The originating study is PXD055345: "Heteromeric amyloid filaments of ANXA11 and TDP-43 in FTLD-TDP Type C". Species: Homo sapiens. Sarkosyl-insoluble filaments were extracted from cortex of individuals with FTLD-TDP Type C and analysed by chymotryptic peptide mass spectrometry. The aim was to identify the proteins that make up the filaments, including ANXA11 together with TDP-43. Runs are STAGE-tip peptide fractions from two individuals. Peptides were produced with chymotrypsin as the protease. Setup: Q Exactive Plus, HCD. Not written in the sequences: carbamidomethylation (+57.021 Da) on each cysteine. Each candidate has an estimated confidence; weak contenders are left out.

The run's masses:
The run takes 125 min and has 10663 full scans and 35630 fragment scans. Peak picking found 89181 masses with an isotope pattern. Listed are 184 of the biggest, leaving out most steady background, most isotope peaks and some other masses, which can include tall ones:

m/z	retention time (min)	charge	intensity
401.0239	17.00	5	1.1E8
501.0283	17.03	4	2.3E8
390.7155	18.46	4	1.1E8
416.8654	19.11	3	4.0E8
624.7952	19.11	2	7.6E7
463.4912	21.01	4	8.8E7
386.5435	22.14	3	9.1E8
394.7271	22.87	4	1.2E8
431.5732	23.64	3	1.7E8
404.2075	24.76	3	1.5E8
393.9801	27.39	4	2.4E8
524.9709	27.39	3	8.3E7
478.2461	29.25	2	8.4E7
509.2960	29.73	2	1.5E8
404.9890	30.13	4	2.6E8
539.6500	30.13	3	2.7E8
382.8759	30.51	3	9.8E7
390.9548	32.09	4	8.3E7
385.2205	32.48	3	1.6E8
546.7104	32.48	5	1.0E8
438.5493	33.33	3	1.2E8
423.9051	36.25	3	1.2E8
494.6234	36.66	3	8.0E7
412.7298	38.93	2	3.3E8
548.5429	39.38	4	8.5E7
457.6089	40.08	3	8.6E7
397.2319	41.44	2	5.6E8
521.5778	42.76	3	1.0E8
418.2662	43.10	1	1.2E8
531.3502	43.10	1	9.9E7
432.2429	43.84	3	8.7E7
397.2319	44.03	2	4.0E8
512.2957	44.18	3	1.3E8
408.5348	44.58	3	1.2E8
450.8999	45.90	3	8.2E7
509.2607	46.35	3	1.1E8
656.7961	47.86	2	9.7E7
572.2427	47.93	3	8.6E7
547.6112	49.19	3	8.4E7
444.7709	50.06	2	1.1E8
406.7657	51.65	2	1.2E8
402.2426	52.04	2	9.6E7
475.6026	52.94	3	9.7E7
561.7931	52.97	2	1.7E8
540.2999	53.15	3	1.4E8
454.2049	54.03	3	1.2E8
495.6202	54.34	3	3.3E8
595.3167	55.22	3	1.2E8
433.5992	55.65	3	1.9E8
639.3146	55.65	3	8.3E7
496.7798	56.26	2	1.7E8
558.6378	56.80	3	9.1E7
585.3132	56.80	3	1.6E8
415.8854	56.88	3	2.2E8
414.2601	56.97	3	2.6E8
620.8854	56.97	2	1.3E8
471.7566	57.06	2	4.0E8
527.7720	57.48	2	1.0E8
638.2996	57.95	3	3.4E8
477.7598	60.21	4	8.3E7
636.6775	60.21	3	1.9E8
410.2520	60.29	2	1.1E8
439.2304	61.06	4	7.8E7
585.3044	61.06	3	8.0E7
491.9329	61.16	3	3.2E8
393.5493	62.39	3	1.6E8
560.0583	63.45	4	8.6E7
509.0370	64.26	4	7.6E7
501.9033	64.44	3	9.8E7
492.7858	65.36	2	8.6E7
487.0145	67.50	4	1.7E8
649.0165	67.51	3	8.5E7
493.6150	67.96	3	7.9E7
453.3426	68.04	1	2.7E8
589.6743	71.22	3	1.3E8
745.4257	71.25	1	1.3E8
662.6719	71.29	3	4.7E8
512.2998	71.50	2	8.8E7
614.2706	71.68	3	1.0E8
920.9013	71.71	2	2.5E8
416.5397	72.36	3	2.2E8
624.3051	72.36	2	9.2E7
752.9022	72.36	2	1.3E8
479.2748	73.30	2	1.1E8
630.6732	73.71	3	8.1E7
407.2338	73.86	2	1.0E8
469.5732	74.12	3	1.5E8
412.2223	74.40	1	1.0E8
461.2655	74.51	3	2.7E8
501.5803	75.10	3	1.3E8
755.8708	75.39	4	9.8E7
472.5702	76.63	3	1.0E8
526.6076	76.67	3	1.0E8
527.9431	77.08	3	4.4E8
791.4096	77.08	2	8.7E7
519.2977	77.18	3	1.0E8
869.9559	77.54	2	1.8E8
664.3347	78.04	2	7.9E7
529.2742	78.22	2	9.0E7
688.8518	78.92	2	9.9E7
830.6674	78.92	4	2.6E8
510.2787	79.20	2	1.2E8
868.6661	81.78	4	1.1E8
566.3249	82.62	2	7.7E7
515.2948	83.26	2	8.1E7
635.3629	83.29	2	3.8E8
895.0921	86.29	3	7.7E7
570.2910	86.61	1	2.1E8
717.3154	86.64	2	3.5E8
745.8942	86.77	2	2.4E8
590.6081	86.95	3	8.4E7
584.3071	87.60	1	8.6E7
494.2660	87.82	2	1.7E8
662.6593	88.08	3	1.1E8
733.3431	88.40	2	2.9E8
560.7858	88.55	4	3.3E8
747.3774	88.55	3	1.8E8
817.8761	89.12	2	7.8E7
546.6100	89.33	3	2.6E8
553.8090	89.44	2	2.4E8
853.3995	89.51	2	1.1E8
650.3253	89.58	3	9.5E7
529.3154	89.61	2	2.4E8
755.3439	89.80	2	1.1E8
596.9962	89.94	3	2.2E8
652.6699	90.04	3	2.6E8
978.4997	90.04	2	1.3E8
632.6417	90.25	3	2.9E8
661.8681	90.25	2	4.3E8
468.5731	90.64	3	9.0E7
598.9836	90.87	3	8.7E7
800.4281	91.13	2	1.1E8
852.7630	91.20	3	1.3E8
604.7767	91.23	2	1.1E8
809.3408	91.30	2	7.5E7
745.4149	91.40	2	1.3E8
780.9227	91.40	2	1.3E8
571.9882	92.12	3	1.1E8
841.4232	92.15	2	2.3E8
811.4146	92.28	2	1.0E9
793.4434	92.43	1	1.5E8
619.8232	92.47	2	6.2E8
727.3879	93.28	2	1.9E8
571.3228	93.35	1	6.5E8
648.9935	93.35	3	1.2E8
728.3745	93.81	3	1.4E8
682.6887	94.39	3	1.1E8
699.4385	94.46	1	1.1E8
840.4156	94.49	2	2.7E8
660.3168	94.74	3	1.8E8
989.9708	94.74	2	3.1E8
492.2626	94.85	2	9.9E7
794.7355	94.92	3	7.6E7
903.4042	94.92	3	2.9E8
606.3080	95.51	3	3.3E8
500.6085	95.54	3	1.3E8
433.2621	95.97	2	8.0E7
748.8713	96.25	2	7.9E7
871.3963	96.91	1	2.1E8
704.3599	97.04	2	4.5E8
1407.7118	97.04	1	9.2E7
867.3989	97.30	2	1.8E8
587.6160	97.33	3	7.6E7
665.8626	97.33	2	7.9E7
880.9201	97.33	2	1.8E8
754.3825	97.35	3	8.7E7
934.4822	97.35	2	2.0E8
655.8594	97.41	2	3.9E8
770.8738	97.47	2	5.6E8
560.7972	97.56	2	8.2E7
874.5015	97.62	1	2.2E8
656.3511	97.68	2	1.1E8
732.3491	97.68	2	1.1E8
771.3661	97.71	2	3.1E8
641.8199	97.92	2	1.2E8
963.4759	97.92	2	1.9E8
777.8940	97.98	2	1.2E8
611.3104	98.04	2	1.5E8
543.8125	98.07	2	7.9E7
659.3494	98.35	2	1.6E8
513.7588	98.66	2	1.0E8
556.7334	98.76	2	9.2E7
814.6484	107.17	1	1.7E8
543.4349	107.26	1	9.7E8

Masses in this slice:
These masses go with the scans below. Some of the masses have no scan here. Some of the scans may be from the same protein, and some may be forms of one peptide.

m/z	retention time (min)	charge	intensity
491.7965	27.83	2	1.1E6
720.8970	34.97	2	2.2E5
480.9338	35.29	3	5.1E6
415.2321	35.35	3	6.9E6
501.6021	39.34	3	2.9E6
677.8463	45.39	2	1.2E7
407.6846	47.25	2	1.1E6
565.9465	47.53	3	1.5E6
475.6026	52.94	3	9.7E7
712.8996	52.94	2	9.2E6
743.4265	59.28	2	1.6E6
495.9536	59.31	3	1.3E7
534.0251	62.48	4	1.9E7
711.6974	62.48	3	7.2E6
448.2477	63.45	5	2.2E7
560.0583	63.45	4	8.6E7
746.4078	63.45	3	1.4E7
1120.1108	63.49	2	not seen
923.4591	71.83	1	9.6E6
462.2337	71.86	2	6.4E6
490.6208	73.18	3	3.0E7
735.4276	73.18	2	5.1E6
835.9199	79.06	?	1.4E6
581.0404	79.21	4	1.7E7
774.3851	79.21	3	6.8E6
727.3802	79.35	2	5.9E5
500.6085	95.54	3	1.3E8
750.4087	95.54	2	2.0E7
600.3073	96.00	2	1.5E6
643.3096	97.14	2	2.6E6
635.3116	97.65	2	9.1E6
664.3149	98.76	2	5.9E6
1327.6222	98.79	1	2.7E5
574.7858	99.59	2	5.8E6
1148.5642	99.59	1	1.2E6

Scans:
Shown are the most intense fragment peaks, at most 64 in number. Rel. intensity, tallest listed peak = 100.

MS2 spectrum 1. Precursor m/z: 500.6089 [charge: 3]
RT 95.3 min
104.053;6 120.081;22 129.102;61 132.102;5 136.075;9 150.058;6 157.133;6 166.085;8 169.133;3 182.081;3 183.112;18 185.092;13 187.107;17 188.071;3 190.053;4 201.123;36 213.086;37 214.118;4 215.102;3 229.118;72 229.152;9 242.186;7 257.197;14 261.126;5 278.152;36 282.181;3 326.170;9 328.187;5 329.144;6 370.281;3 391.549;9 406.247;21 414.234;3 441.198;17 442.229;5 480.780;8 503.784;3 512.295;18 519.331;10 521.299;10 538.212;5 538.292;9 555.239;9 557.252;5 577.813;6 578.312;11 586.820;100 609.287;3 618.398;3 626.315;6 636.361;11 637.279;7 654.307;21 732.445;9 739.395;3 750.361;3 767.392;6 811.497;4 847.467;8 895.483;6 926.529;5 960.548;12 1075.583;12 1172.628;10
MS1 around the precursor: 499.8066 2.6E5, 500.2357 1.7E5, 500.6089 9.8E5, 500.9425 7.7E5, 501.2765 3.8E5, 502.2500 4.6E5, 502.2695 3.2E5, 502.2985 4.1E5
Call: LDVPDLDNVIKKM
ID confidence: 0.99
From: Very-long-chain 3-oxoacyl-CoA reductase (HSD17B12, Q53GQ0)
Fragment annotation: 150.06 y(1) | 278.15 y(2) | 406.25 y(3) | 519.33 y(4) | 618.40 y(5) | 732.45 y(6) | 847.47 y(7) | 960.55 y(8) | 480.78 y(8)(2+) | 1075.58 y(9) | 538.29 y(9)(2+) | 1172.63 y(10) | 586.82 y(10)(2+) | 391.55 y(10)(3+) | 229.12 b(2) | 328.19 b(3) | 261.13 y(2)-NH3 | 577.81 y(10)-H2O(2+) | 578.31 y(10)-NH3(2+) | 750.36 b(7)-H2O | 201.12 a(2) | 185.09 int(PD-CO) | 187.11 int(DV-CO) | 213.09 int(PD) | 214.12 int(NV) | 215.10 int(DV) | 242.19 int(IK) | 257.20 int(KK) | 326.17 int(PDL) | 329.14 int(DNV) | 370.28 int(IKK) | 441.20 int(PDLD) | 442.23 int(LDNV) | 555.24 int(PDLDN) | 654.31 int(PDLDNV) | 104.05 immonium M

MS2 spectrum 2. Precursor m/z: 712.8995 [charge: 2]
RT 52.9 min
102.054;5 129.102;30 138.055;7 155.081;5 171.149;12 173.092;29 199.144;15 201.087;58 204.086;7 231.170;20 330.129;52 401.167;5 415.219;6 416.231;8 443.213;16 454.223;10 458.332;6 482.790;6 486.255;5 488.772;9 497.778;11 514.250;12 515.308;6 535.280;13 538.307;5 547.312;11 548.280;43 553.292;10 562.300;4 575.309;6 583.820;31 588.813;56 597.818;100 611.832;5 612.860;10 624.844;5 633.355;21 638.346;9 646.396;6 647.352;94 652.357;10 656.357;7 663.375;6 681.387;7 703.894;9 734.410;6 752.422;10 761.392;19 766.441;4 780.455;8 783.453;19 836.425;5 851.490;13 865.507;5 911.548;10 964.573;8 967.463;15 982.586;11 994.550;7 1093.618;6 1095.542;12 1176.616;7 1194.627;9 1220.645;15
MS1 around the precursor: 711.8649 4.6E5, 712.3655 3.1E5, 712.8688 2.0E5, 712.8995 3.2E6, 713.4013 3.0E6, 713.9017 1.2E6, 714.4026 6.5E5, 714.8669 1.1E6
Call: AEELAKHGMKVVL
ID confidence: 0.99
From: Very-long-chain 3-oxoacyl-CoA reductase (HSD17B12, Q53GQ0)
Fragment annotation: 231.17 y(2) | 458.33 y(4) | 646.40 y(6) | 783.45 y(7) | 911.55 y(8) | 982.59 y(9) | 612.86 y(11)(2+) | 201.09 b(2) | 330.13 b(3) | 443.21 b(4) | 514.25 b(5) | 836.43 b(8) | 967.46 b(9) | 548.28 b(10)(2+) | 1194.63 b(11) | 597.82 b(11)(2+) | 647.35 b(12)(2+) | 761.39 b(7)-H2O | 1176.62 b(11)-H2O | 588.81 b(11)-H2O(2+) | 638.35 b(12)-H2O(2+) | 173.09 a(2) | 415.22 a(4) | 486.26 a(5) | 703.89 parent-H2O(2+) | 171.15 int(VV-CO) | 199.14 int(VV) | 416.23 int(GMKV) | 454.22 int(KHGM) | 102.05 immonium E

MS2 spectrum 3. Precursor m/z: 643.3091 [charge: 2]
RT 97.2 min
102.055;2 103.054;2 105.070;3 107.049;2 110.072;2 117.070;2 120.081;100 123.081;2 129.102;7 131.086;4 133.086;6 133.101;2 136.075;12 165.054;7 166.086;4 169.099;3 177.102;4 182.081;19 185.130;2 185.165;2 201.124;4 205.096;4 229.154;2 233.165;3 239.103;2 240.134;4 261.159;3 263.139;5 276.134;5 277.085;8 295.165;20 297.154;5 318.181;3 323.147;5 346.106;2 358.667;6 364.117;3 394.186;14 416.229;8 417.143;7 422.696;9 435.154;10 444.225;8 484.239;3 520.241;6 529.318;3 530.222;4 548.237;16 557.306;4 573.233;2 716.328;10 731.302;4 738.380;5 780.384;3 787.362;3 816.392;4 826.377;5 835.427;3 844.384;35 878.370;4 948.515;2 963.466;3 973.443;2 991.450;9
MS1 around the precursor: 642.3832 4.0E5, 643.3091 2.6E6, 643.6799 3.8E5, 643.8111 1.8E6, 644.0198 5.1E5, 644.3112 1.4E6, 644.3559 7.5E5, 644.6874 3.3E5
Call: M(ox)ESALPAAGFLY
ID confidence: 0.99
From: Very-long-chain 3-oxoacyl-CoA reductase (HSD17B12, Q53GQ0)
Fragment annotation: 182.08 y(1) | 295.17 y(2) | 738.38 y(7) | 277.09 b(2) | 364.12 b(3) | 435.15 b(4) | 548.24 b(5) | 716.33 b(7) | 787.36 b(8) | 844.38 b(9) | 991.45 b(10) | 346.11 b(3)-H2O | 417.14 b(4)-H2O | 484.24 b(5)-CH4SO | 530.22 b(5)-H2O | 780.38 b(9)-CH4SO | 826.38 b(9)-H2O | 973.44 b(10)-H2O | 520.24 a(5) | 816.39 a(9) | 169.10 int(PA) | 177.10 int(GF-CO) | 185.13 int(AL) | 205.10 int(GF) | 233.17 int(FL-CO) | 240.13 int(PAA) | 261.16 int(FL) | 276.13 int(AGF) | 297.15 int(PAAG) | 318.18 int(GFL) | 444.23 int(PAAGF) | 557.31 int(PAAGFL) | 102.06 immonium E | 120.08 immonium F | 136.08 immonium Y

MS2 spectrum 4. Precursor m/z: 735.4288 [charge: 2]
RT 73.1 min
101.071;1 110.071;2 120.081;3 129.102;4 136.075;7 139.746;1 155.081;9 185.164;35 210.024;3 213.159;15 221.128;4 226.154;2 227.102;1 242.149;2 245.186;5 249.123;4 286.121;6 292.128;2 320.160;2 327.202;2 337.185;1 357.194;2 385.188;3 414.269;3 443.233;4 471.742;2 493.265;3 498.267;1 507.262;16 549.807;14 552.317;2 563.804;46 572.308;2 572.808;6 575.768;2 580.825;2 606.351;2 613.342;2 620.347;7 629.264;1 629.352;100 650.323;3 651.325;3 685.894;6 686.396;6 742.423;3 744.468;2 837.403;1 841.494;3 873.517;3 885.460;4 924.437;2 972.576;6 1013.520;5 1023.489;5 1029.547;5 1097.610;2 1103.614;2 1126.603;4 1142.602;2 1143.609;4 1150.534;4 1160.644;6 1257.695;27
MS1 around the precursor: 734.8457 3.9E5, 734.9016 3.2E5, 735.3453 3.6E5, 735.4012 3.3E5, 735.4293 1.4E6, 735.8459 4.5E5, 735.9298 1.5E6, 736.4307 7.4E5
Call: VLPGMVERSKGAIL
ID confidence: 0.99
From: Very-long-chain 3-oxoacyl-CoA reductase (HSD17B12, Q53GQ0)
Fragment annotation: 245.19 y(2) | 744.47 y(7) | 873.52 y(8) | 972.58 y(9) | 1103.61 y(10) | 552.32 y(10)(2+) | 1160.64 y(11) | 580.83 y(11)(2+) | 1257.70 y(12) | 629.35 y(12)(2+) | 685.89 y(13)(2+) | 213.16 b(2) | 1097.61 b(10) | 613.34 b(12)(2+) | 1143.61 y(11)-NH3 | 572.31 y(11)-NH3(2+) | 620.35 y(12)-H2O(2+) | 185.16 a(2) | 155.08 int(PG) | 242.15 int(GAI) | 286.12 int(PGM) | 385.19 int(PGMV) | 686.40 y(13)(2+) iso1

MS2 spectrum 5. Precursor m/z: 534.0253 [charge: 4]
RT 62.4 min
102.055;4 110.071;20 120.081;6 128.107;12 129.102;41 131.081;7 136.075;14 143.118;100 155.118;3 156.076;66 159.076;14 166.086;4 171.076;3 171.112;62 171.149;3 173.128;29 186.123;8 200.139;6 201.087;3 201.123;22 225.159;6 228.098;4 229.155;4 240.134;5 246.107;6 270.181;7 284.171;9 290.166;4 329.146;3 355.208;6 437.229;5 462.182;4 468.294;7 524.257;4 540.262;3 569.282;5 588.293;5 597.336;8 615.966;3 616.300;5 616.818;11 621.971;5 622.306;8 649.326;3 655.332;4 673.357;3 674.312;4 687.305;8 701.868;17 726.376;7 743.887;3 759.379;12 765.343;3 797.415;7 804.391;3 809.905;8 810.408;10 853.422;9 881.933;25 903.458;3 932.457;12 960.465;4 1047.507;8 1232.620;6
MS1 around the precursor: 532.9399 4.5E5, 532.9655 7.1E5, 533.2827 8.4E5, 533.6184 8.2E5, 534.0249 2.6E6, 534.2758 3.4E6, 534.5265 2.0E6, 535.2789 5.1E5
Call: AVVTGSTDGIGKSYAEELAKH
ID confidence: 0.99
From: Very-long-chain 3-oxoacyl-CoA reductase (HSD17B12, Q53GQ0)
Fragment annotation: 156.08 y(1) | 284.17 y(2) | 355.21 y(3) | 468.29 y(4) | 597.34 y(5) | 726.38 y(6) | 797.42 y(7) | 1047.51 y(9) | 524.26 y(9)(2+) | 1232.62 y(11) | 616.82 y(11)(2+) | 673.36 y(12)(2+) | 701.87 y(13)(2+) | 759.38 y(14)(2+) | 809.91 y(15)(2+) | 853.42 y(16)(2+) | 569.28 y(16)(3+) | 881.93 y(17)(2+) | 588.29 y(17)(3+) | 932.46 y(18)(2+) | 621.97 y(18)(3+) | 171.11 b(2) | 270.18 b(3) | 290.17 y(5)-H2O(2+) | 143.12 a(2) | 131.08 int(TG-CO) | 159.08 int(TG) | 173.13 int(VT-CO) | 186.12 int(GK) | 200.14 int(AK) | 201.09 int(AE) | 201.12 int(VT) | 228.10 int(TGS-H2O) | 246.11 int(TGS) | 102.06 immonium E | 110.07 immonium H | 136.08 immonium Y | 622.31 y(18)(3+) iso1 | 810.41 y(15)(2+) iso1

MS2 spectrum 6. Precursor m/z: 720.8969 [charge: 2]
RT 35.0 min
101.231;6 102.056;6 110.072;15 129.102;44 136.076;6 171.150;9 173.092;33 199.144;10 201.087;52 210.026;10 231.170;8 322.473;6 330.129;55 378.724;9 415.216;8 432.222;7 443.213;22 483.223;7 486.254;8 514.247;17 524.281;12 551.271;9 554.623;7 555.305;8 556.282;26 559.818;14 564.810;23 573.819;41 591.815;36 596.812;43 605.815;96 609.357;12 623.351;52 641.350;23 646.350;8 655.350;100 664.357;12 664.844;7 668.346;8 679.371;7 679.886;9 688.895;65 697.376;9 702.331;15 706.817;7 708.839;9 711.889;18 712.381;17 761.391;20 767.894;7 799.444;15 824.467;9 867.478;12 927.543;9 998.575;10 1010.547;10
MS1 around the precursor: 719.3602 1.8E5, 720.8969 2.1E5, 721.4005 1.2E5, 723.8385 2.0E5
Against scan 2, this peptide measures about 15.99 Da heavier. Shared peaks include that scan's b(2), b(3), b(4), b(5) and y(2). Shifted by that mass, divided by the ion's charge: scan 2's b(10)(2+) to 556.28, b(11)(2+) to 605.82, b(12)(2+) to 655.35, y(7) to 799.44, y(8) to 927.54.
Call: AEELAKHGM(ox)KVVL
ID confidence: 0.99
From: Very-long-chain 3-oxoacyl-CoA reductase (HSD17B12, Q53GQ0)
Fragment annotation: 231.17 y(2) | 799.44 y(7) | 927.54 y(8) | 998.58 y(9) | 201.09 b(2) | 330.13 b(3) | 443.21 b(4) | 514.25 b(5) | 556.28 b(10)(2+) | 605.82 b(11)(2+) | 655.35 b(12)(2+) | 761.39 b(7)-H2O | 596.81 b(11)-H2O(2+) | 646.35 b(12)-H2O(2+) | 173.09 a(2) | 415.22 a(4) | 486.25 a(5) | 688.90 parent-CH4SO(2+) | 711.89 parent-H2O(2+) | 712.38 parent-NH3(2+) | 171.15 int(VV-CO) | 199.14 int(VV) | 102.06 immonium E | 110.07 immonium H

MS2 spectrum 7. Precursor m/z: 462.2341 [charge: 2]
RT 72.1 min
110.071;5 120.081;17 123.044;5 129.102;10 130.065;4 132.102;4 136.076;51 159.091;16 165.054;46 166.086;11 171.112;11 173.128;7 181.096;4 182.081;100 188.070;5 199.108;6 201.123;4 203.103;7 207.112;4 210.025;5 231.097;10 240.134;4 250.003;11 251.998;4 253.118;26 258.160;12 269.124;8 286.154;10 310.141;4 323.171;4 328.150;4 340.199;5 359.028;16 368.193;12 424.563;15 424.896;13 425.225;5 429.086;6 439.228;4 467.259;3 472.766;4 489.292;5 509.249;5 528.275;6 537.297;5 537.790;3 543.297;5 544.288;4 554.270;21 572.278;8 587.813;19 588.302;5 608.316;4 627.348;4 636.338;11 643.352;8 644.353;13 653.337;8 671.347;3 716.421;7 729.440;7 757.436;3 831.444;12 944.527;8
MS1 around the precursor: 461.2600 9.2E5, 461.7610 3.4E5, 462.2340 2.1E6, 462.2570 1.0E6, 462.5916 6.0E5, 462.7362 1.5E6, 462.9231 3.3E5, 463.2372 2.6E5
Call: WVGAGTVAY
ID confidence: 0.99
From: Very-long-chain 3-oxoacyl-CoA reductase (HSD17B12, Q53GQ0)
Fragment annotation: 182.08 y(1) | 253.12 y(2) | 286.15 b(2) | 572.28 b(6) | 671.35 b(7) | 554.27 b(6)-H2O | 653.34 b(7)-H2O | 258.16 a(2) | 544.29 a(6) | 643.35 a(7) | 136.08 immonium Y | 159.09 immonium W
Further peaks fit a co-eluting peptide: IPTELDQVRKW, 3+, precursor 462.26. Ions: 489.29 y(3) | 716.42 y(5) | 831.44 y(6) | 944.53 y(7)

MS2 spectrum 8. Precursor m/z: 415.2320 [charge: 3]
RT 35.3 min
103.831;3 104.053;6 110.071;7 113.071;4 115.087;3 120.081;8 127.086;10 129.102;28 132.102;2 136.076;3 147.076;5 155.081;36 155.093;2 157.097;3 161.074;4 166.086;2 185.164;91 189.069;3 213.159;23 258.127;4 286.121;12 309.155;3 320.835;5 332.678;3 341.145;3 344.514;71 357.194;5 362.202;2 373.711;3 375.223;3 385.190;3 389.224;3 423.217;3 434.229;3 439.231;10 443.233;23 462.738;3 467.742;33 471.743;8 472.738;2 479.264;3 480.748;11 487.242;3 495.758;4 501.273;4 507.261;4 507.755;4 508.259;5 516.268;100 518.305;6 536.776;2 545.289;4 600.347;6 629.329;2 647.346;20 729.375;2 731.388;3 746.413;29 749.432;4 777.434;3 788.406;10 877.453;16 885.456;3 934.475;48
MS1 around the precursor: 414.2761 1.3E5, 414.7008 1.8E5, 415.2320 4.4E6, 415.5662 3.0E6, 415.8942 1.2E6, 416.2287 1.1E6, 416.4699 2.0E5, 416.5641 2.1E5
Against scan 4, this peptide measures about 226.17 Da lighter. Shared peaks include scan 4's b(2). Moved by the same mass, divided by the ion's charge: that scan's y(7) to 518.31 (y(5) here), y(8) to 647.35 (y(6) here), y(9) to 746.41 (y(7) here), y(10) to 877.45 (y(8) here), y(10)(2+) to 439.23 (y(8)(2+) here).
Call: VLPGMVERSKGA
ID confidence: 0.99
From: Very-long-chain 3-oxoacyl-CoA reductase (HSD17B12, Q53GQ0)
Fragment annotation: 147.08 y(2) | 362.20 y(4) | 518.31 y(5) | 647.35 y(6) | 746.41 y(7) | 373.71 y(7)(2+) | 877.45 y(8) | 439.23 y(8)(2+) | 934.48 y(9) | 467.74 y(9)(2+) | 516.27 y(10)(2+) | 344.51 y(10)(3+) | 213.16 b(2) | 501.27 y(5)-NH3 | 629.33 y(6)-H2O | 507.26 y(10)-H2O(2+) | 507.76 y(10)-NH3(2+) | 185.16 a(2) | 127.09 int(PG-CO) | 155.08 int(PG) | 161.07 int(GM-CO) | 189.07 int(GM) | 286.12 int(PGM) | 385.19 int(PGMV) | 104.05 immonium M | 508.26 y(10)-NH3(2+) iso1

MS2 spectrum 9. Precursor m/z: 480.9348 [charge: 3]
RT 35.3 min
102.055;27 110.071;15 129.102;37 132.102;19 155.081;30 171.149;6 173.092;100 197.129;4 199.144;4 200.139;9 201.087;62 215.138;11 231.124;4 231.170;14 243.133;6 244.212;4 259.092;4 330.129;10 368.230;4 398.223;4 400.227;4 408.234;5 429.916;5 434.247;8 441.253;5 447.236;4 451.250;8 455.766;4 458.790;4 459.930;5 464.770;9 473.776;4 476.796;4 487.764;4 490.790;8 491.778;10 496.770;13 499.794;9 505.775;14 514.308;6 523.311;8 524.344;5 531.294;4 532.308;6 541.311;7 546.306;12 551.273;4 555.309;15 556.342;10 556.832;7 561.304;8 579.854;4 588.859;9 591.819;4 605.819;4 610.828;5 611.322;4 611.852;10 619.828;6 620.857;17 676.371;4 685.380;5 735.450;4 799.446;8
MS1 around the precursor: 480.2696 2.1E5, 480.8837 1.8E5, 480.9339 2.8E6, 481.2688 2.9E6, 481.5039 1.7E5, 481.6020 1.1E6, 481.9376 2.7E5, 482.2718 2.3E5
Same neutral mass as scan 6, in a different charge state and at about the same time. Shared peaks include that scan's b(2), b(3), b(11)(2+), y(2) and y(7).
Call: AEELAKHGM(ox)KVVL
ID confidence: 0.99
From: Very-long-chain 3-oxoacyl-CoA reductase (HSD17B12, Q53GQ0)
Fragment annotation: 132.10 y(1) | 231.17 y(2) | 799.45 y(7) | 400.23 y(7)(2+) | 499.79 y(9)(2+) | 556.34 y(10)(2+) | 620.86 y(11)(2+) | 685.38 y(12)(2+) | 201.09 b(2) | 330.13 b(3) | 605.82 b(11)(2+) | 735.45 y(7)-CH4SO | 368.23 y(7)-CH4SO(2+) | 455.77 y(8)-NH3(2+) | 588.86 y(11)-CH4SO(2+) | 611.85 y(11)-H2O(2+) | 676.37 y(12)-H2O(2+) | 173.09 a(2) | 171.15 int(VV-CO) | 199.14 int(VV) | 200.14 int(AK) | 215.14 int(EL-CO) | 243.13 int(EL) | 259.09 int(EE) | 102.06 immonium E | 110.07 immonium H

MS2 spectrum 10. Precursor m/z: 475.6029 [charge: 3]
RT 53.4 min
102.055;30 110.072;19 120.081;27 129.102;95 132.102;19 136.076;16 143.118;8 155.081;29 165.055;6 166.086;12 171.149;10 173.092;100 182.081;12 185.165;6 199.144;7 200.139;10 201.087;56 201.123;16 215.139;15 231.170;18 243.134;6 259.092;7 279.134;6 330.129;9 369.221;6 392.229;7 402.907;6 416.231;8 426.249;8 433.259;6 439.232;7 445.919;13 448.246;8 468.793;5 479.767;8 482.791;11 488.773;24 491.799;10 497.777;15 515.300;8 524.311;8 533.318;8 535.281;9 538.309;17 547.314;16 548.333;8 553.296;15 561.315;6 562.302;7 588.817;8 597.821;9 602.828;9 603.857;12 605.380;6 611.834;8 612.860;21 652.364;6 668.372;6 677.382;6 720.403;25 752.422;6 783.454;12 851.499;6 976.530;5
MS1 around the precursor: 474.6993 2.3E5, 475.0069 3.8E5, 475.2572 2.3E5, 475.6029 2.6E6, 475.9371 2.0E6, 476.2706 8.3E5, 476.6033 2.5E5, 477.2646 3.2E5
Same neutral mass as scan 2, at another charge. The peaks in common include scan 2's b(2), b(3), b(11)(2+), y(2), y(7) and y(11)(2+).
Call: AEELAKHGMKVVL
ID confidence: 0.99
From: Very-long-chain 3-oxoacyl-CoA reductase (HSD17B12, Q53GQ0)
Fragment annotation: 132.10 y(1) | 231.17 y(2) | 783.45 y(7) | 392.23 y(7)(2+) | 491.80 y(9)(2+) | 548.33 y(10)(2+) | 612.86 y(11)(2+) | 677.38 y(12)(2+) | 201.09 b(2) | 330.13 b(3) | 597.82 b(11)(2+) | 603.86 y(11)-H2O(2+) | 668.37 y(12)-H2O(2+) | 588.82 b(11)-H2O(2+) | 173.09 a(2) | 416.23 int(GMKV) | 102.06 immonium E | 110.07 immonium H

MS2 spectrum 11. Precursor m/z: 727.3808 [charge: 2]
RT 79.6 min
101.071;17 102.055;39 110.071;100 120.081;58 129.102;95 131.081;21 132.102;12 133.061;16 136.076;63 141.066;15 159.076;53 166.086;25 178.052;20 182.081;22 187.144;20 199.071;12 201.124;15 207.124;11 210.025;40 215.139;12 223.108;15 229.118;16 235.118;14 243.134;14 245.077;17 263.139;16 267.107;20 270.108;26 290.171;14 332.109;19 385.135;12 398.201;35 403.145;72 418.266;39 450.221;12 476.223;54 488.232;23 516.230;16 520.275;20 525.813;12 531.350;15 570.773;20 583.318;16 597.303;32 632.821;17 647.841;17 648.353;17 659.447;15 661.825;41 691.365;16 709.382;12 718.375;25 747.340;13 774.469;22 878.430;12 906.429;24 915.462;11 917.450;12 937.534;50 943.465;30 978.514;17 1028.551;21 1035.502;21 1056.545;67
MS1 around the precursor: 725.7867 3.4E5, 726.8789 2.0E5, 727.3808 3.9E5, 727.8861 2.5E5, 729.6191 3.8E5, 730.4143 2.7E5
Call: ASEDIYDKIKTGL isolated at M+1
ID confidence: 0.99
From: Very-long-chain 3-oxoacyl-CoA reductase (HSD17B12, Q53GQ0)
Fragment annotation: 132.10 y(1) | 290.17 y(3) | 418.27 y(4) | 531.35 y(5) | 659.45 y(6) | 774.47 y(7) | 937.53 y(8) | 525.81 y(9)(2+) | 647.84 y(11)(2+) | 691.37 y(12)(2+) | 159.08 b(2) | 403.15 b(4) | 516.23 b(5) | 1035.50 b(9) | 632.82 b(11)(2+) | 141.07 b(2)-H2O | 270.11 b(3)-H2O | 385.14 b(4)-H2O | 131.08 a(2) | 488.23 a(5) | 718.38 parent-NH3(2+) | 332.11 int(SED) | 520.28 int(IYDK) | 102.06 immonium E | 136.08 immonium Y

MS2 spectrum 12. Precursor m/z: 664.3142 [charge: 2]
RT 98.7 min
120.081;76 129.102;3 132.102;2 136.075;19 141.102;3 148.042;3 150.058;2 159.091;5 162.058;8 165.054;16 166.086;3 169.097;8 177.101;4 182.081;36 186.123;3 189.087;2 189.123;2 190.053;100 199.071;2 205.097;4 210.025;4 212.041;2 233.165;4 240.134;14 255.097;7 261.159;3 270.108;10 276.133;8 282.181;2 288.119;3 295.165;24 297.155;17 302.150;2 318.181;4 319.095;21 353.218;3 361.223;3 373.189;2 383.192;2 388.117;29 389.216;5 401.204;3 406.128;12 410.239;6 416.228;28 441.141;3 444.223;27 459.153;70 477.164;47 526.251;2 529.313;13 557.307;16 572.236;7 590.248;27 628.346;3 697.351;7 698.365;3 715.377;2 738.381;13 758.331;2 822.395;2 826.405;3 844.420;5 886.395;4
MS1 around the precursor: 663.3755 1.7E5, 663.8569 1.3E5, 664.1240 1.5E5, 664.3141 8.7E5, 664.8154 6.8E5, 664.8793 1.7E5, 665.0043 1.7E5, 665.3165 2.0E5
Against scan 3, this peptide measures about 42.01 Da heavier. Recurring here: scan 3's y(1), y(2) and y(7). Moved by the same mass: that scan's b(2) to 319.10, b(3) to 406.13, b(4) to 477.16, b(5) to 590.25, b(7) to 758.33.
Call: (ac)-M(ox)ESALPAAGFLY
ID confidence: 0.99
From: Very-long-chain 3-oxoacyl-CoA reductase (HSD17B12, Q53GQ0)
Fragment annotation: 182.08 y(1) | 295.17 y(2) | 738.38 y(7) | 190.05 b(1) | 319.10 b(2) | 406.13 b(3) | 477.16 b(4) | 590.25 b(5) | 758.33 b(7) | 886.40 b(9) | 255.10 b(2)-CH4SO | 388.12 b(3)-H2O | 459.15 b(4)-H2O | 526.25 b(5)-CH4SO | 572.24 b(5)-H2O | 822.40 b(9)-CH4SO | 162.06 a(1) | 141.10 int(PA-CO) | 169.10 int(PA) | 177.10 int(GF-CO) | 205.10 int(GF) | 233.17 int(FL-CO) | 240.13 int(PAA) | 261.16 int(FL) | 270.11 int(ESA-H2O) | 276.13 int(AGF) | 282.18 int(ALP) | 288.12 int(ESA) | 297.16 int(PAAG) | 318.18 int(GFL) | 353.22 int(ALPA) | 389.22 int(AGFL) | 401.20 int(ESAL) | 444.22 int(PAAGF) | 557.31 int(PAAGFL) | 120.08 immonium F | 136.08 immonium Y

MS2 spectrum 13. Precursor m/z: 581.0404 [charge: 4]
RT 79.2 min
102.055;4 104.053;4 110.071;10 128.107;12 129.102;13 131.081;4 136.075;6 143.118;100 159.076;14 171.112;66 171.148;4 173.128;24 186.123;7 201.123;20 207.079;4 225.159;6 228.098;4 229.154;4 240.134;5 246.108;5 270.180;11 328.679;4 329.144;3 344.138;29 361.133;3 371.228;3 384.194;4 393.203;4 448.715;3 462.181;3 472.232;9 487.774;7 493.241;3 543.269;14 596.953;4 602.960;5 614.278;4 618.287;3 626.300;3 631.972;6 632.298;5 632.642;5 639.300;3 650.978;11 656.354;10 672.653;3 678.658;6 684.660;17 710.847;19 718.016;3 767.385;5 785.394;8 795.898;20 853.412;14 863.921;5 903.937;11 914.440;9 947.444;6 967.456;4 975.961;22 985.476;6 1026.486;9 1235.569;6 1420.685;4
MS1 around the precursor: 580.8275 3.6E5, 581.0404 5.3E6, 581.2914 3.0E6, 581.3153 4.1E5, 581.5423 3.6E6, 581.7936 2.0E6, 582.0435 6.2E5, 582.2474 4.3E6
Compared with scan 5, this peptide measures about 188.06 Da heavier. The peaks in common include that scan's b(2) and b(3). Shifted by that mass: scan 5's y(1) to 344.14 (y(3) here), y(2) to 472.23 (y(4) here), y(3) to 543.27 (y(5) here), y(4) to 656.35 (y(6) here), y(5) to 785.39 (y(7) here).
Call: AVVTGSTDGIGKSYAEELAKHGM
ID confidence: 0.99
From: Very-long-chain 3-oxoacyl-CoA reductase (HSD17B12, Q53GQ0)
Fragment annotation: 207.08 y(2) | 344.14 y(3) | 472.23 y(4) | 543.27 y(5) | 656.35 y(6) | 328.68 y(6)(2+) | 785.39 y(7) | 393.20 y(7)(2+) | 914.44 y(8) | 985.48 y(9) | 493.24 y(9)(2+) | 1235.57 y(11) | 618.29 y(11)(2+) | 1420.69 y(13) | 710.85 y(13)(2+) | 767.39 y(14)(2+) | 795.90 y(15)(2+) | 853.41 y(16)(2+) | 903.94 y(17)(2+) | 602.96 y(17)(3+) | 947.44 y(18)(2+) | 631.97 y(18)(3+) | 975.96 y(19)(2+) | 650.98 y(19)(3+) | 1026.49 y(20)(2+) | 684.66 y(20)(3+) | 171.11 b(2) | 270.18 b(3) | 371.23 b(4) | 384.19 y(7)-H2O(2+) | 448.72 y(8)-H2O(2+) | 967.46 y(9)-H2O | 143.12 a(2) | 131.08 int(TG-CO) | 159.08 int(TG) | 173.13 int(VT-CO) | 186.12 int(GK) | 201.12 int(VT) | 228.10 int(TGS-H2O) | 246.11 int(TGS) | 361.13 int(GSTD) | 102.06 immonium E | 104.05 immonium M | 110.07 immonium H | 136.08 immonium Y

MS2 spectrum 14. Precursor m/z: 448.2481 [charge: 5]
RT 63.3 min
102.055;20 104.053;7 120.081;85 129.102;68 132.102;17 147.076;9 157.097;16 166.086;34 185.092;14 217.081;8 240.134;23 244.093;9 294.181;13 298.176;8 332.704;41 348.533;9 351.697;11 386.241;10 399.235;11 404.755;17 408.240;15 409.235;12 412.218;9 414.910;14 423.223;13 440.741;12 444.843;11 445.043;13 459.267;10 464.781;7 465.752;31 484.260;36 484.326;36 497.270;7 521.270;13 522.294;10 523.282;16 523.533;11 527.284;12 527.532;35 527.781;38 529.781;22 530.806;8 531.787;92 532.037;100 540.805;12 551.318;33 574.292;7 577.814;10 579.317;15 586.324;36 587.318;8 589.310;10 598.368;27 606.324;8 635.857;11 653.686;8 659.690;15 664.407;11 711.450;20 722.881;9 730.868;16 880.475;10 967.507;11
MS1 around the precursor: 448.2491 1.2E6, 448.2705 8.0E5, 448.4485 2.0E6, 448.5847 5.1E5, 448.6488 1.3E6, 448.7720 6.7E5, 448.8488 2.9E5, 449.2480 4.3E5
Call: ISRSKDKLDQVSSEIKEKF
ID confidence: 0.99
From: Very-long-chain 3-oxoacyl-CoA reductase (HSD17B12, Q53GQ0)
Fragment annotation: 166.09 y(1) | 294.18 y(2) | 423.22 y(3) | 551.32 y(4) | 664.41 y(5) | 332.70 y(5)(2+) | 880.48 y(7) | 440.74 y(7)(2+) | 967.51 y(8) | 484.26 y(8)(2+) | 408.24 b(7)(2+) | 464.78 b(8)(2+) | 522.29 b(9)(2+) | 348.53 b(9)(3+) | 586.32 b(10)(2+) | 635.86 b(11)(2+) | 589.31 y(10)-NH3(2+) | 399.24 b(7)-H2O(2+) | 577.81 b(10)-NH3(2+) | 444.84 parent-NH3(5+) | 386.24 int(KEK) | 459.27 int(SRSK) | 102.06 immonium E | 120.08 immonium F | 445.04 parent-NH3(5+) iso1

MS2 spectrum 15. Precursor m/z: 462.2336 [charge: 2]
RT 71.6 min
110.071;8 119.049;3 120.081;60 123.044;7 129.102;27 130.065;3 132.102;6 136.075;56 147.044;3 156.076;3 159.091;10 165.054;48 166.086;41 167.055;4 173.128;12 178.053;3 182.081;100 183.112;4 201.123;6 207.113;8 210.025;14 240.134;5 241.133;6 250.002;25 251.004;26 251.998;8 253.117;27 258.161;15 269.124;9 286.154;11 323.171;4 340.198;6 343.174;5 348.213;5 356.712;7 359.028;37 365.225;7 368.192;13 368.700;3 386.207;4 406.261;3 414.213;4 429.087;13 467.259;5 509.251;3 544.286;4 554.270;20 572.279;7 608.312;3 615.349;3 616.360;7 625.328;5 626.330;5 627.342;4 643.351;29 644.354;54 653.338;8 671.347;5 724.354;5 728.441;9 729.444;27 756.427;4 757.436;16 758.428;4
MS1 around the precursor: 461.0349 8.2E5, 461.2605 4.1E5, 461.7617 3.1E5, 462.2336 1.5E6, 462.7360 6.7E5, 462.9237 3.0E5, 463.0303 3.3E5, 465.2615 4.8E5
The same precursor as scan 7. Shared peaks include that scan's b(2), b(6), b(7), y(1) and y(2).
Call: WVGAGTVAY
ID confidence: 0.99
From: Very-long-chain 3-oxoacyl-CoA reductase (HSD17B12, Q53GQ0)
Fragment annotation: 182.08 y(1) | 253.12 y(2) | 286.15 b(2) | 343.17 b(3) | 414.21 b(4) | 572.28 b(6) | 671.35 b(7) | 554.27 b(6)-H2O | 653.34 b(7)-H2O | 258.16 a(2) | 544.29 a(6) | 643.35 a(7) | 136.08 immonium Y | 159.09 immonium W

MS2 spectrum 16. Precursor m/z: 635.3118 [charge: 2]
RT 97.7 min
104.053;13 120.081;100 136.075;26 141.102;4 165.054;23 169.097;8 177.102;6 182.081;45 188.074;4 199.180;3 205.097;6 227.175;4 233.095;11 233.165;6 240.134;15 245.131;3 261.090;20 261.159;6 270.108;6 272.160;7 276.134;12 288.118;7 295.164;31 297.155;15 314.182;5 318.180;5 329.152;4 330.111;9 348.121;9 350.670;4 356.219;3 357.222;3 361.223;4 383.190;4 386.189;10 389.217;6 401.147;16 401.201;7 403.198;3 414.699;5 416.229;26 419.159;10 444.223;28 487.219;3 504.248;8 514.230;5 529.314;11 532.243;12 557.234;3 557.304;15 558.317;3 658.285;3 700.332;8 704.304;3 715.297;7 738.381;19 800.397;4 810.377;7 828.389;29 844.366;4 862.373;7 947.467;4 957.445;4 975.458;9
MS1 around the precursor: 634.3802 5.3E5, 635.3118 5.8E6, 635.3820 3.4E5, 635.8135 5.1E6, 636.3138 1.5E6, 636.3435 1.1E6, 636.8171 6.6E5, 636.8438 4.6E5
Relative to scan 3, the neutral mass is about 15.99 Da lighter. Recurring here: scan 3's y(1), y(2) and y(7). Shifted by that mass: scan 3's b(2) to 261.09, b(3) to 348.12, b(4) to 419.16, b(5) to 532.24, b(7) to 700.33.
Call: MESALPAAGFLY
ID confidence: 0.99
From: Very-long-chain 3-oxoacyl-CoA reductase (HSD17B12, Q53GQ0)
Fragment annotation: 182.08 y(1) | 295.16 y(2) | 738.38 y(7) | 261.09 b(2) | 348.12 b(3) | 419.16 b(4) | 532.24 b(5) | 700.33 b(7) | 828.39 b(9) | 975.46 b(10) | 330.11 b(3)-H2O | 401.15 b(4)-H2O | 514.23 b(5)-H2O | 810.38 b(9)-H2O | 957.45 b(10)-H2O | 233.10 a(2) | 504.25 a(5) | 800.40 a(9) | 947.47 a(10) | 141.10 int(PA-CO) | 169.10 int(PA) | 177.10 int(GF-CO) | 205.10 int(GF) | 233.17 int(FL-CO) | 240.13 int(PAA) | 261.16 int(FL) | 270.11 int(ESA-H2O) | 272.16 int(SAL) | 276.13 int(AGF) | 288.12 int(ESA) | 297.16 int(PAAG) | 318.18 int(GFL) | 389.22 int(AGFL) | 401.20 int(ESAL) | 444.22 int(PAAGF) | 557.30 int(PAAGFL) | 104.05 immonium M | 120.08 immonium F | 136.08 immonium Y

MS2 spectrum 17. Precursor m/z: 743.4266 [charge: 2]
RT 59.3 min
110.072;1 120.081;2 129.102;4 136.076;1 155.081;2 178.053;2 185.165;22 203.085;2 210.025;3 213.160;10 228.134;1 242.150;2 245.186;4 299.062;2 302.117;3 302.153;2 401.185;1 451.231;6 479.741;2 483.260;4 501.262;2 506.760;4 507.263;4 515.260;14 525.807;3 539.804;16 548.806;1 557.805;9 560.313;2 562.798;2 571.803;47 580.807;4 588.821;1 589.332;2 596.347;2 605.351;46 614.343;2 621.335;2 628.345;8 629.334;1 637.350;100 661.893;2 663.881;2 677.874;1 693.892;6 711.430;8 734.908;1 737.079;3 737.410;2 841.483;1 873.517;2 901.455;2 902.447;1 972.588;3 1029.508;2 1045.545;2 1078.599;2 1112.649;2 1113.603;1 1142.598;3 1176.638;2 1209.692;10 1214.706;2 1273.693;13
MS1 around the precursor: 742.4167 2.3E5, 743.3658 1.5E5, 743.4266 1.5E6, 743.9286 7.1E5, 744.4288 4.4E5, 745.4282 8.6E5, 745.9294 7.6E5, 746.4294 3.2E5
Relative to scan 4, the neutral mass is about 16.00 Da heavier. The peaks in common include that scan's b(2), y(2), y(8) and y(9). Shifted by that mass, divided by the ion's charge: that scan's b(10) to 1113.60, b(12)(2+) to 621.34, y(10)(2+) to 560.31, y(11) to 1176.64, y(11)(2+) to 588.82.
Call: VLPGM(ox)VERSKGAIL
ID confidence: 0.99
From: Very-long-chain 3-oxoacyl-CoA reductase (HSD17B12, Q53GQ0)
Fragment annotation: 245.19 y(2) | 873.52 y(8) | 972.59 y(9) | 560.31 y(10)(2+) | 1176.64 y(11) | 588.82 y(11)(2+) | 1273.69 y(12) | 637.35 y(12)(2+) | 693.89 y(13)(2+) | 213.16 b(2) | 1113.60 b(10) | 621.34 b(12)(2+) | 677.87 b(13)(2+) | 1112.65 y(11)-CH4SO | 1209.69 y(12)-CH4SO | 605.35 y(12)-CH4SO(2+) | 628.35 y(12)-H2O(2+) | 661.89 y(13)-CH4SO(2+) | 185.17 a(2) | 711.43 parent-CH4SO(2+) | 734.91 parent-NH3(2+) | 155.08 int(PG) | 242.15 int(GAI) | 302.12 int(PGM(ox)) | 401.19 int(PGM(ox)V)

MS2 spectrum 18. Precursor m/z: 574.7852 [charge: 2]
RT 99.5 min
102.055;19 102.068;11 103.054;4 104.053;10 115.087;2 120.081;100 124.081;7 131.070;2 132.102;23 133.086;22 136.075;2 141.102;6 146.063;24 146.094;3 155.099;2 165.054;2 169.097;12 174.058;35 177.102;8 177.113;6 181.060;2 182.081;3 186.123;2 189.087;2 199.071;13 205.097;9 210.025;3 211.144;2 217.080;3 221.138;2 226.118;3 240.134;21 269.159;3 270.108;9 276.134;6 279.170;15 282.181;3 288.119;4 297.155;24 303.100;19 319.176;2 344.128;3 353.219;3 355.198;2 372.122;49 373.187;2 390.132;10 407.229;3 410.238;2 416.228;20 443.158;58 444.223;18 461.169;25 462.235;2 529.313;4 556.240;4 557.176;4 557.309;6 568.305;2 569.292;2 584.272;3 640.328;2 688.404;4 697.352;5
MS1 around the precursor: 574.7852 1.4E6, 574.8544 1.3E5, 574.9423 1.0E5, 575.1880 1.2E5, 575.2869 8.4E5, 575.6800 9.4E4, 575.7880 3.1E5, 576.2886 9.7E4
Call: (ac)-MESALPAAGFL
ID confidence: 0.99
From: Very-long-chain 3-oxoacyl-CoA reductase (HSD17B12, Q53GQ0)
Fragment annotation: 132.10 y(1) | 279.17 y(2) | 407.23 y(4) | 688.40 y(7) | 174.06 b(1) | 303.10 b(2) | 390.13 b(3) | 461.17 b(4) | 372.12 b(3)-H2O | 443.16 b(4)-H2O | 556.24 b(5)-H2O | 146.06 a(1) | 141.10 int(PA-CO) | 169.10 int(PA) | 177.10 int(GF-CO) | 189.09 int(ES-CO) | 199.07 int(ES-H2O) | 205.10 int(GF) | 211.14 int(LP) | 217.08 int(ES) | 240.13 int(PAA) | 270.11 int(ESA-H2O) | 276.13 int(AGF) | 282.18 int(ALP) | 288.12 int(ESA) | 297.16 int(PAAG) | 353.22 int(ALPA) | 444.22 int(PAAGF) | 102.06 immonium E | 104.05 immonium M | 120.08 immonium F

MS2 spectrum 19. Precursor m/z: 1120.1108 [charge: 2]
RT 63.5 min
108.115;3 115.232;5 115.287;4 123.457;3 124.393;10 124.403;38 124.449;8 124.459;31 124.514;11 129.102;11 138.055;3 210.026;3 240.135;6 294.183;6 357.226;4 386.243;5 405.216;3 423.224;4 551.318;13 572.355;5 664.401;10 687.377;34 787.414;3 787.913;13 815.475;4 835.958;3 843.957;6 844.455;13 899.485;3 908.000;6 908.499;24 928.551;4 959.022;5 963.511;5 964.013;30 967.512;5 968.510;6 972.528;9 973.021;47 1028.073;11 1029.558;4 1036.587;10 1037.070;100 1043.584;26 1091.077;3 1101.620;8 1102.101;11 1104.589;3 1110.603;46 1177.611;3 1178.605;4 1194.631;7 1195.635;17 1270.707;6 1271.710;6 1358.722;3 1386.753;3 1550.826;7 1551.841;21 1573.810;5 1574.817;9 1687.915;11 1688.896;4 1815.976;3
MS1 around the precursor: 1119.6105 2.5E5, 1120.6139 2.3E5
Call: ISRSKDKLDQVSSEIKEKF isolated at M+2
ID confidence: 0.95
From: Very-long-chain 3-oxoacyl-CoA reductase (HSD17B12, Q53GQ0)
Fragment annotation: 294.18 y(2) | 423.22 y(3) | 551.32 y(4) | 664.40 y(5) | 967.51 y(8) | 1194.63 y(10) | 1550.83 y(13) | 357.23 b(3) | 572.36 b(5) | 687.38 b(6) | 815.48 b(7) | 928.55 b(8) | 1043.58 b(9) | 1270.71 b(11) | 1573.81 b(14) | 787.41 b(14)(2+) | 843.96 b(15)(2+) | 908.00 b(16)(2+) | 972.53 b(17)(2+) | 1036.59 b(18)(2+) | 405.22 y(3)-H2O | 1177.61 y(10)-NH3 | 899.49 b(16)-NH3(2+) | 963.51 b(17)-H2O(2+) | 964.01 b(17)-NH3(2+) | 1028.07 b(18)-NH3(2+) | 1110.60 parent-NH3(2+) | 386.24 int(KEK) | 787.91 b(14)(2+) iso1 | 844.46 b(15)(2+) iso1 | 908.50 b(16)(2+) iso1 | 968.51 y(8) iso1 | 973.02 b(17)(2+) iso1 | 1178.61 y(10)-NH3 iso1 | 1195.64 y(10) iso1 | 1271.71 b(11) iso1 | 1551.84 y(13) iso1 | 1574.82 b(14) iso1

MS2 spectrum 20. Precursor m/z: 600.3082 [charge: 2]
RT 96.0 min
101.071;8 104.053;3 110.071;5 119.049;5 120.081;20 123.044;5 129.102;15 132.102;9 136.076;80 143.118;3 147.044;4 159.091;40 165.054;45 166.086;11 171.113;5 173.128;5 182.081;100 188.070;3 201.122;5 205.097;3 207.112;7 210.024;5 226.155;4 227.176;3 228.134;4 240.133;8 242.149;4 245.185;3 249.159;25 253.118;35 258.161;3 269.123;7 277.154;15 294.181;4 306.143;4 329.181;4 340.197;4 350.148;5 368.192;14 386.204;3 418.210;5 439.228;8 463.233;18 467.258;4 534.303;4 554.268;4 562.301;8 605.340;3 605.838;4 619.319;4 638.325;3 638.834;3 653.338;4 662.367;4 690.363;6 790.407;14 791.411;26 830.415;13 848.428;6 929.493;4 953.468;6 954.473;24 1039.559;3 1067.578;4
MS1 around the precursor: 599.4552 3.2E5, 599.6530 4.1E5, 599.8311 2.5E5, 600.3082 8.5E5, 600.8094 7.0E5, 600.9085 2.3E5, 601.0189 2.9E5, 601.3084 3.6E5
Compared with scan 7, the neutral mass is about 276.15 Da heavier. The peaks in common include scan 7's y(1) and y(2). Shifted by that mass: scan 7's b(2) to 562.30 (b(4) here), b(6) to 848.43 (b(8) here).
Call: LYWVGAGTVAY
ID confidence: 0.99
From: Very-long-chain 3-oxoacyl-CoA reductase (HSD17B12, Q53GQ0)
Fragment annotation: 182.08 y(1) | 253.12 y(2) | 277.15 b(2) | 463.23 b(3) | 562.30 b(4) | 619.32 b(5) | 690.36 b(6) | 848.43 b(8) | 830.42 b(8)-H2O | 929.49 b(9)-H2O | 249.16 a(2) | 534.30 a(4) | 662.37 a(6) | 143.12 int(VA-CO) | 171.11 int(VA) | 173.13 int(TV-CO) | 201.12 int(TV) | 228.13 int(VGA) | 329.18 int(AGTV) | 350.15 int(YW) | 136.08 immonium Y | 159.09 immonium W

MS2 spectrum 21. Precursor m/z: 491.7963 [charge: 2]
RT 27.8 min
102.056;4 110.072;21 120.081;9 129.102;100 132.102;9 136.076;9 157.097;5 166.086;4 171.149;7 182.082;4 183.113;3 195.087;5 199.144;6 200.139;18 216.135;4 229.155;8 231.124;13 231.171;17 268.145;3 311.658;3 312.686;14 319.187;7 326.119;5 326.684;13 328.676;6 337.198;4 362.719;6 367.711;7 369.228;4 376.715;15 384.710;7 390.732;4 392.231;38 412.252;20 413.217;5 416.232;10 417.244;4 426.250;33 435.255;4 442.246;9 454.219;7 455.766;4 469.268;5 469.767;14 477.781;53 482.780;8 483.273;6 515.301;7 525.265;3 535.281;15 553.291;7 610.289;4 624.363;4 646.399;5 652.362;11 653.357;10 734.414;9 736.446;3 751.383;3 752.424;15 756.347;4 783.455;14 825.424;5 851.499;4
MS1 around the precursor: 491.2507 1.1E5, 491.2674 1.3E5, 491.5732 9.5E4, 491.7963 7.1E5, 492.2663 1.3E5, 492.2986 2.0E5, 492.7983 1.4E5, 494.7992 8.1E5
Against scan 2, the neutral mass is about 442.21 Da lighter. The peaks in common include scan 2's y(2), y(6) and y(7). Moved by the same mass, divided by the ion's charge: scan 2's b(9) to 525.27 (b(5) here), b(11) to 752.42 (b(7) here), b(11)(2+) to 376.72 (b(7)(2+) here), b(12)(2+) to 426.25 (b(8)(2+) here).
Call: AKHGMKVVL
ID confidence: 0.99
From: Very-long-chain 3-oxoacyl-CoA reductase (HSD17B12, Q53GQ0)
Fragment annotation: 132.10 y(1) | 231.17 y(2) | 646.40 y(6) | 783.46 y(7) | 392.23 y(7)(2+) | 200.14 b(2) | 337.20 b(3) | 525.27 b(5) | 653.36 b(6) | 752.42 b(7) | 376.72 b(7)(2+) | 851.50 b(8) | 426.25 b(8)(2+) | 183.11 b(2)-NH3 | 319.19 b(3)-H2O | 734.41 b(7)-H2O | 367.71 b(7)-H2O(2+) | 417.24 b(8)-H2O(2+) | 416.23 int(GMKV) | 110.07 immonium H

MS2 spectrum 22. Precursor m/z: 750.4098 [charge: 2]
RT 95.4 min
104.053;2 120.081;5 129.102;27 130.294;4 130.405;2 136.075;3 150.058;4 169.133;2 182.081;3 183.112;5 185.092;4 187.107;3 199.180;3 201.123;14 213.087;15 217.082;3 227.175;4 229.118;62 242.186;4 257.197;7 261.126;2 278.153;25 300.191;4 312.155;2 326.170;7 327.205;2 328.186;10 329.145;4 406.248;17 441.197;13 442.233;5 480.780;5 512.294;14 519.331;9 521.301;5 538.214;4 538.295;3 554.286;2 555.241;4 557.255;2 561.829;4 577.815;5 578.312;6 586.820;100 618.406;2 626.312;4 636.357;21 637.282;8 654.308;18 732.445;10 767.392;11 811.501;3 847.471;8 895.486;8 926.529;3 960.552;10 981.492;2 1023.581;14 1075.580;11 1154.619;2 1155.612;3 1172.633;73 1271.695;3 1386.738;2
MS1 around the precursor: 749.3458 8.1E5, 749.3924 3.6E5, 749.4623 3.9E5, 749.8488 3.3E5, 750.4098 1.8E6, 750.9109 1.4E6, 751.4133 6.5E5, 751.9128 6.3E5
Same neutral mass as scan 1, at another charge and at about the same time. The peaks in common include scan 1's y(6), y(7), y(8), y(8)(2+), y(9), y(9)(2+), y(10) and y(10)(2+).
Call: LDVPDLDNVIKKM
ID confidence: 0.99
From: Very-long-chain 3-oxoacyl-CoA reductase (HSD17B12, Q53GQ0)
Fragment annotation: 150.06 y(1) | 278.15 y(2) | 406.25 y(3) | 519.33 y(4) | 732.45 y(6) | 847.47 y(7) | 960.55 y(8) | 480.78 y(8)(2+) | 1075.58 y(9) | 538.30 y(9)(2+) | 1172.63 y(10) | 586.82 y(10)(2+) | 1271.70 y(11) | 636.36 y(11)(2+) | 1386.74 y(12) | 229.12 b(2) | 328.19 b(3) | 981.49 b(9) | 261.13 y(2)-NH3 | 1154.62 y(10)-H2O | 1155.61 y(10)-NH3 | 577.82 y(10)-H2O(2+) | 578.31 y(10)-NH3(2+) | 201.12 a(2) | 300.19 a(3) | 185.09 int(PD-CO) | 213.09 int(PD) | 242.19 int(IK) | 257.20 int(KK) | 312.16 int(DVP) | 326.17 int(PDL) | 327.21 int(NVI) | 329.15 int(DNV) | 441.20 int(PDLD) | 555.24 int(PDLDN) | 654.31 int(PDLDNV) | 104.05 immonium M

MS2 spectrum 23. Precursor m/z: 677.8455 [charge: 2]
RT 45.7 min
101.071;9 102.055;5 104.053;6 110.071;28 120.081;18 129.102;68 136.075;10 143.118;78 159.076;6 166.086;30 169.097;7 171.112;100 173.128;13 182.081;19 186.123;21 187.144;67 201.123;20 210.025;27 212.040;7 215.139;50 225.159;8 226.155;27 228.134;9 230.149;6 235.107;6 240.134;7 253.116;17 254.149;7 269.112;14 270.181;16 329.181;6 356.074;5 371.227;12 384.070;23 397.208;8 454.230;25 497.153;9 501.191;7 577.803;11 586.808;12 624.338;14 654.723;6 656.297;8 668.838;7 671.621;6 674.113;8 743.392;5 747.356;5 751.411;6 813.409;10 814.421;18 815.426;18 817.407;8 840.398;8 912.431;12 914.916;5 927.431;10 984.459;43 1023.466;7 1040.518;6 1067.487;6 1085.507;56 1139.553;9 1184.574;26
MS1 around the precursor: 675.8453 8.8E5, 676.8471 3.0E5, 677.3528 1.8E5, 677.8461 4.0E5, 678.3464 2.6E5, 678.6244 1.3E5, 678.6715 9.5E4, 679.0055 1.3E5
Compared with scan 5, the neutral mass is about 778.40 Da lighter. Shared peaks include that scan's b(2) and b(3). Shifted by that mass: that scan's y(9) to 269.11 (y(2) here), y(11) to 454.23 (y(4) here).
Call: AVVTGSTDGIGKSY
ID confidence: 0.99
From: Very-long-chain 3-oxoacyl-CoA reductase (HSD17B12, Q53GQ0)
Fragment annotation: 182.08 y(1) | 269.11 y(2) | 397.21 y(3) | 454.23 y(4) | 624.34 y(6) | 840.40 y(8) | 927.43 y(9) | 984.46 y(10) | 1085.51 y(11) | 1184.57 y(12) | 171.11 b(2) | 270.18 b(3) | 371.23 b(4) | 1067.49 y(11)-H2O | 143.12 a(2) | 668.84 parent-H2O(2+) | 159.08 int(TG) | 173.13 int(VT-CO) | 186.12 int(GK) | 201.12 int(VT) | 228.13 int(GIG) | 136.08 immonium Y

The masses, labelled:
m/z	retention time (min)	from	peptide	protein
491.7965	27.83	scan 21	AKHGMKVVL	HSD17B12
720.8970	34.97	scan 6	AEELAKHGM(ox)KVVL	HSD17B12
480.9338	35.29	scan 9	AEELAKHGM(ox)KVVL	HSD17B12
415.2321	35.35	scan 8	VLPGMVERSKGA	HSD17B12
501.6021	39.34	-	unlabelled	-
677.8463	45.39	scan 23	AVVTGSTDGIGKSY	HSD17B12
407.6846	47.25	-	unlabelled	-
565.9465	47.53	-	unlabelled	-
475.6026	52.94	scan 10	AEELAKHGMKVVL	HSD17B12
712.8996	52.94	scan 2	AEELAKHGMKVVL	HSD17B12
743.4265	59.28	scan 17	VLPGM(ox)VERSKGAIL	HSD17B12
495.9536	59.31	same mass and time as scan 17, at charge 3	VLPGM(ox)VERSKGAIL	HSD17B12
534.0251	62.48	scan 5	AVVTGSTDGIGKSYAEELAKH	HSD17B12
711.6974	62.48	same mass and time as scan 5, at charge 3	AVVTGSTDGIGKSYAEELAKH	HSD17B12
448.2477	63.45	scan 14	ISRSKDKLDQVSSEIKEKF	HSD17B12
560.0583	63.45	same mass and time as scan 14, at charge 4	ISRSKDKLDQVSSEIKEKF	HSD17B12
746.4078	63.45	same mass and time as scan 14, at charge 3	ISRSKDKLDQVSSEIKEKF	HSD17B12
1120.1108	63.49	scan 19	ISRSKDKLDQVSSEIKEKF isolated at M+2	HSD17B12
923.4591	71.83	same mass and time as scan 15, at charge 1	WVGAGTVAY	HSD17B12
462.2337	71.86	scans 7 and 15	WVGAGTVAY	HSD17B12
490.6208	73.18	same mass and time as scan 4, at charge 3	VLPGMVERSKGAIL	HSD17B12
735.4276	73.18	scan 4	VLPGMVERSKGAIL	HSD17B12
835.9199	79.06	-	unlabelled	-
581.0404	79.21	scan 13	AVVTGSTDGIGKSYAEELAKHGM	HSD17B12
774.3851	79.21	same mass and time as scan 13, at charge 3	AVVTGSTDGIGKSYAEELAKHGM	HSD17B12
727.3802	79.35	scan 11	ASEDIYDKIKTGL isolated at M+1	HSD17B12
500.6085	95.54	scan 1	LDVPDLDNVIKKM	HSD17B12
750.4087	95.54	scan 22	LDVPDLDNVIKKM	HSD17B12
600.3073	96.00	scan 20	LYWVGAGTVAY	HSD17B12
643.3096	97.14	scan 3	M(ox)ESALPAAGFLY	HSD17B12
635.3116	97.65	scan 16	MESALPAAGFLY	HSD17B12
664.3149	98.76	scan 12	(ac)-M(ox)ESALPAAGFLY	HSD17B12
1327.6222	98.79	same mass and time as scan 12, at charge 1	(ac)-M(ox)ESALPAAGFLY	HSD17B12
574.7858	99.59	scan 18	(ac)-MESALPAAGFL	HSD17B12
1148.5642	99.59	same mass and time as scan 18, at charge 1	(ac)-MESALPAAGFL	HSD17B12

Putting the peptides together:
- Scans 1, 2, 3, 4, 5, 6, 7, 8, 9, 10, 11, 12, 13, 14, 15, 16, 17, 18, 19, 20, 21, 22 and 23: 14 peptides of Very-long-chain 3-oxoacyl-CoA reductase (HSD17B12, Q53GQ0). These scans cover residues 1-21, 53-98, 110-122, 145-157 and 172-185 of its 312 residues.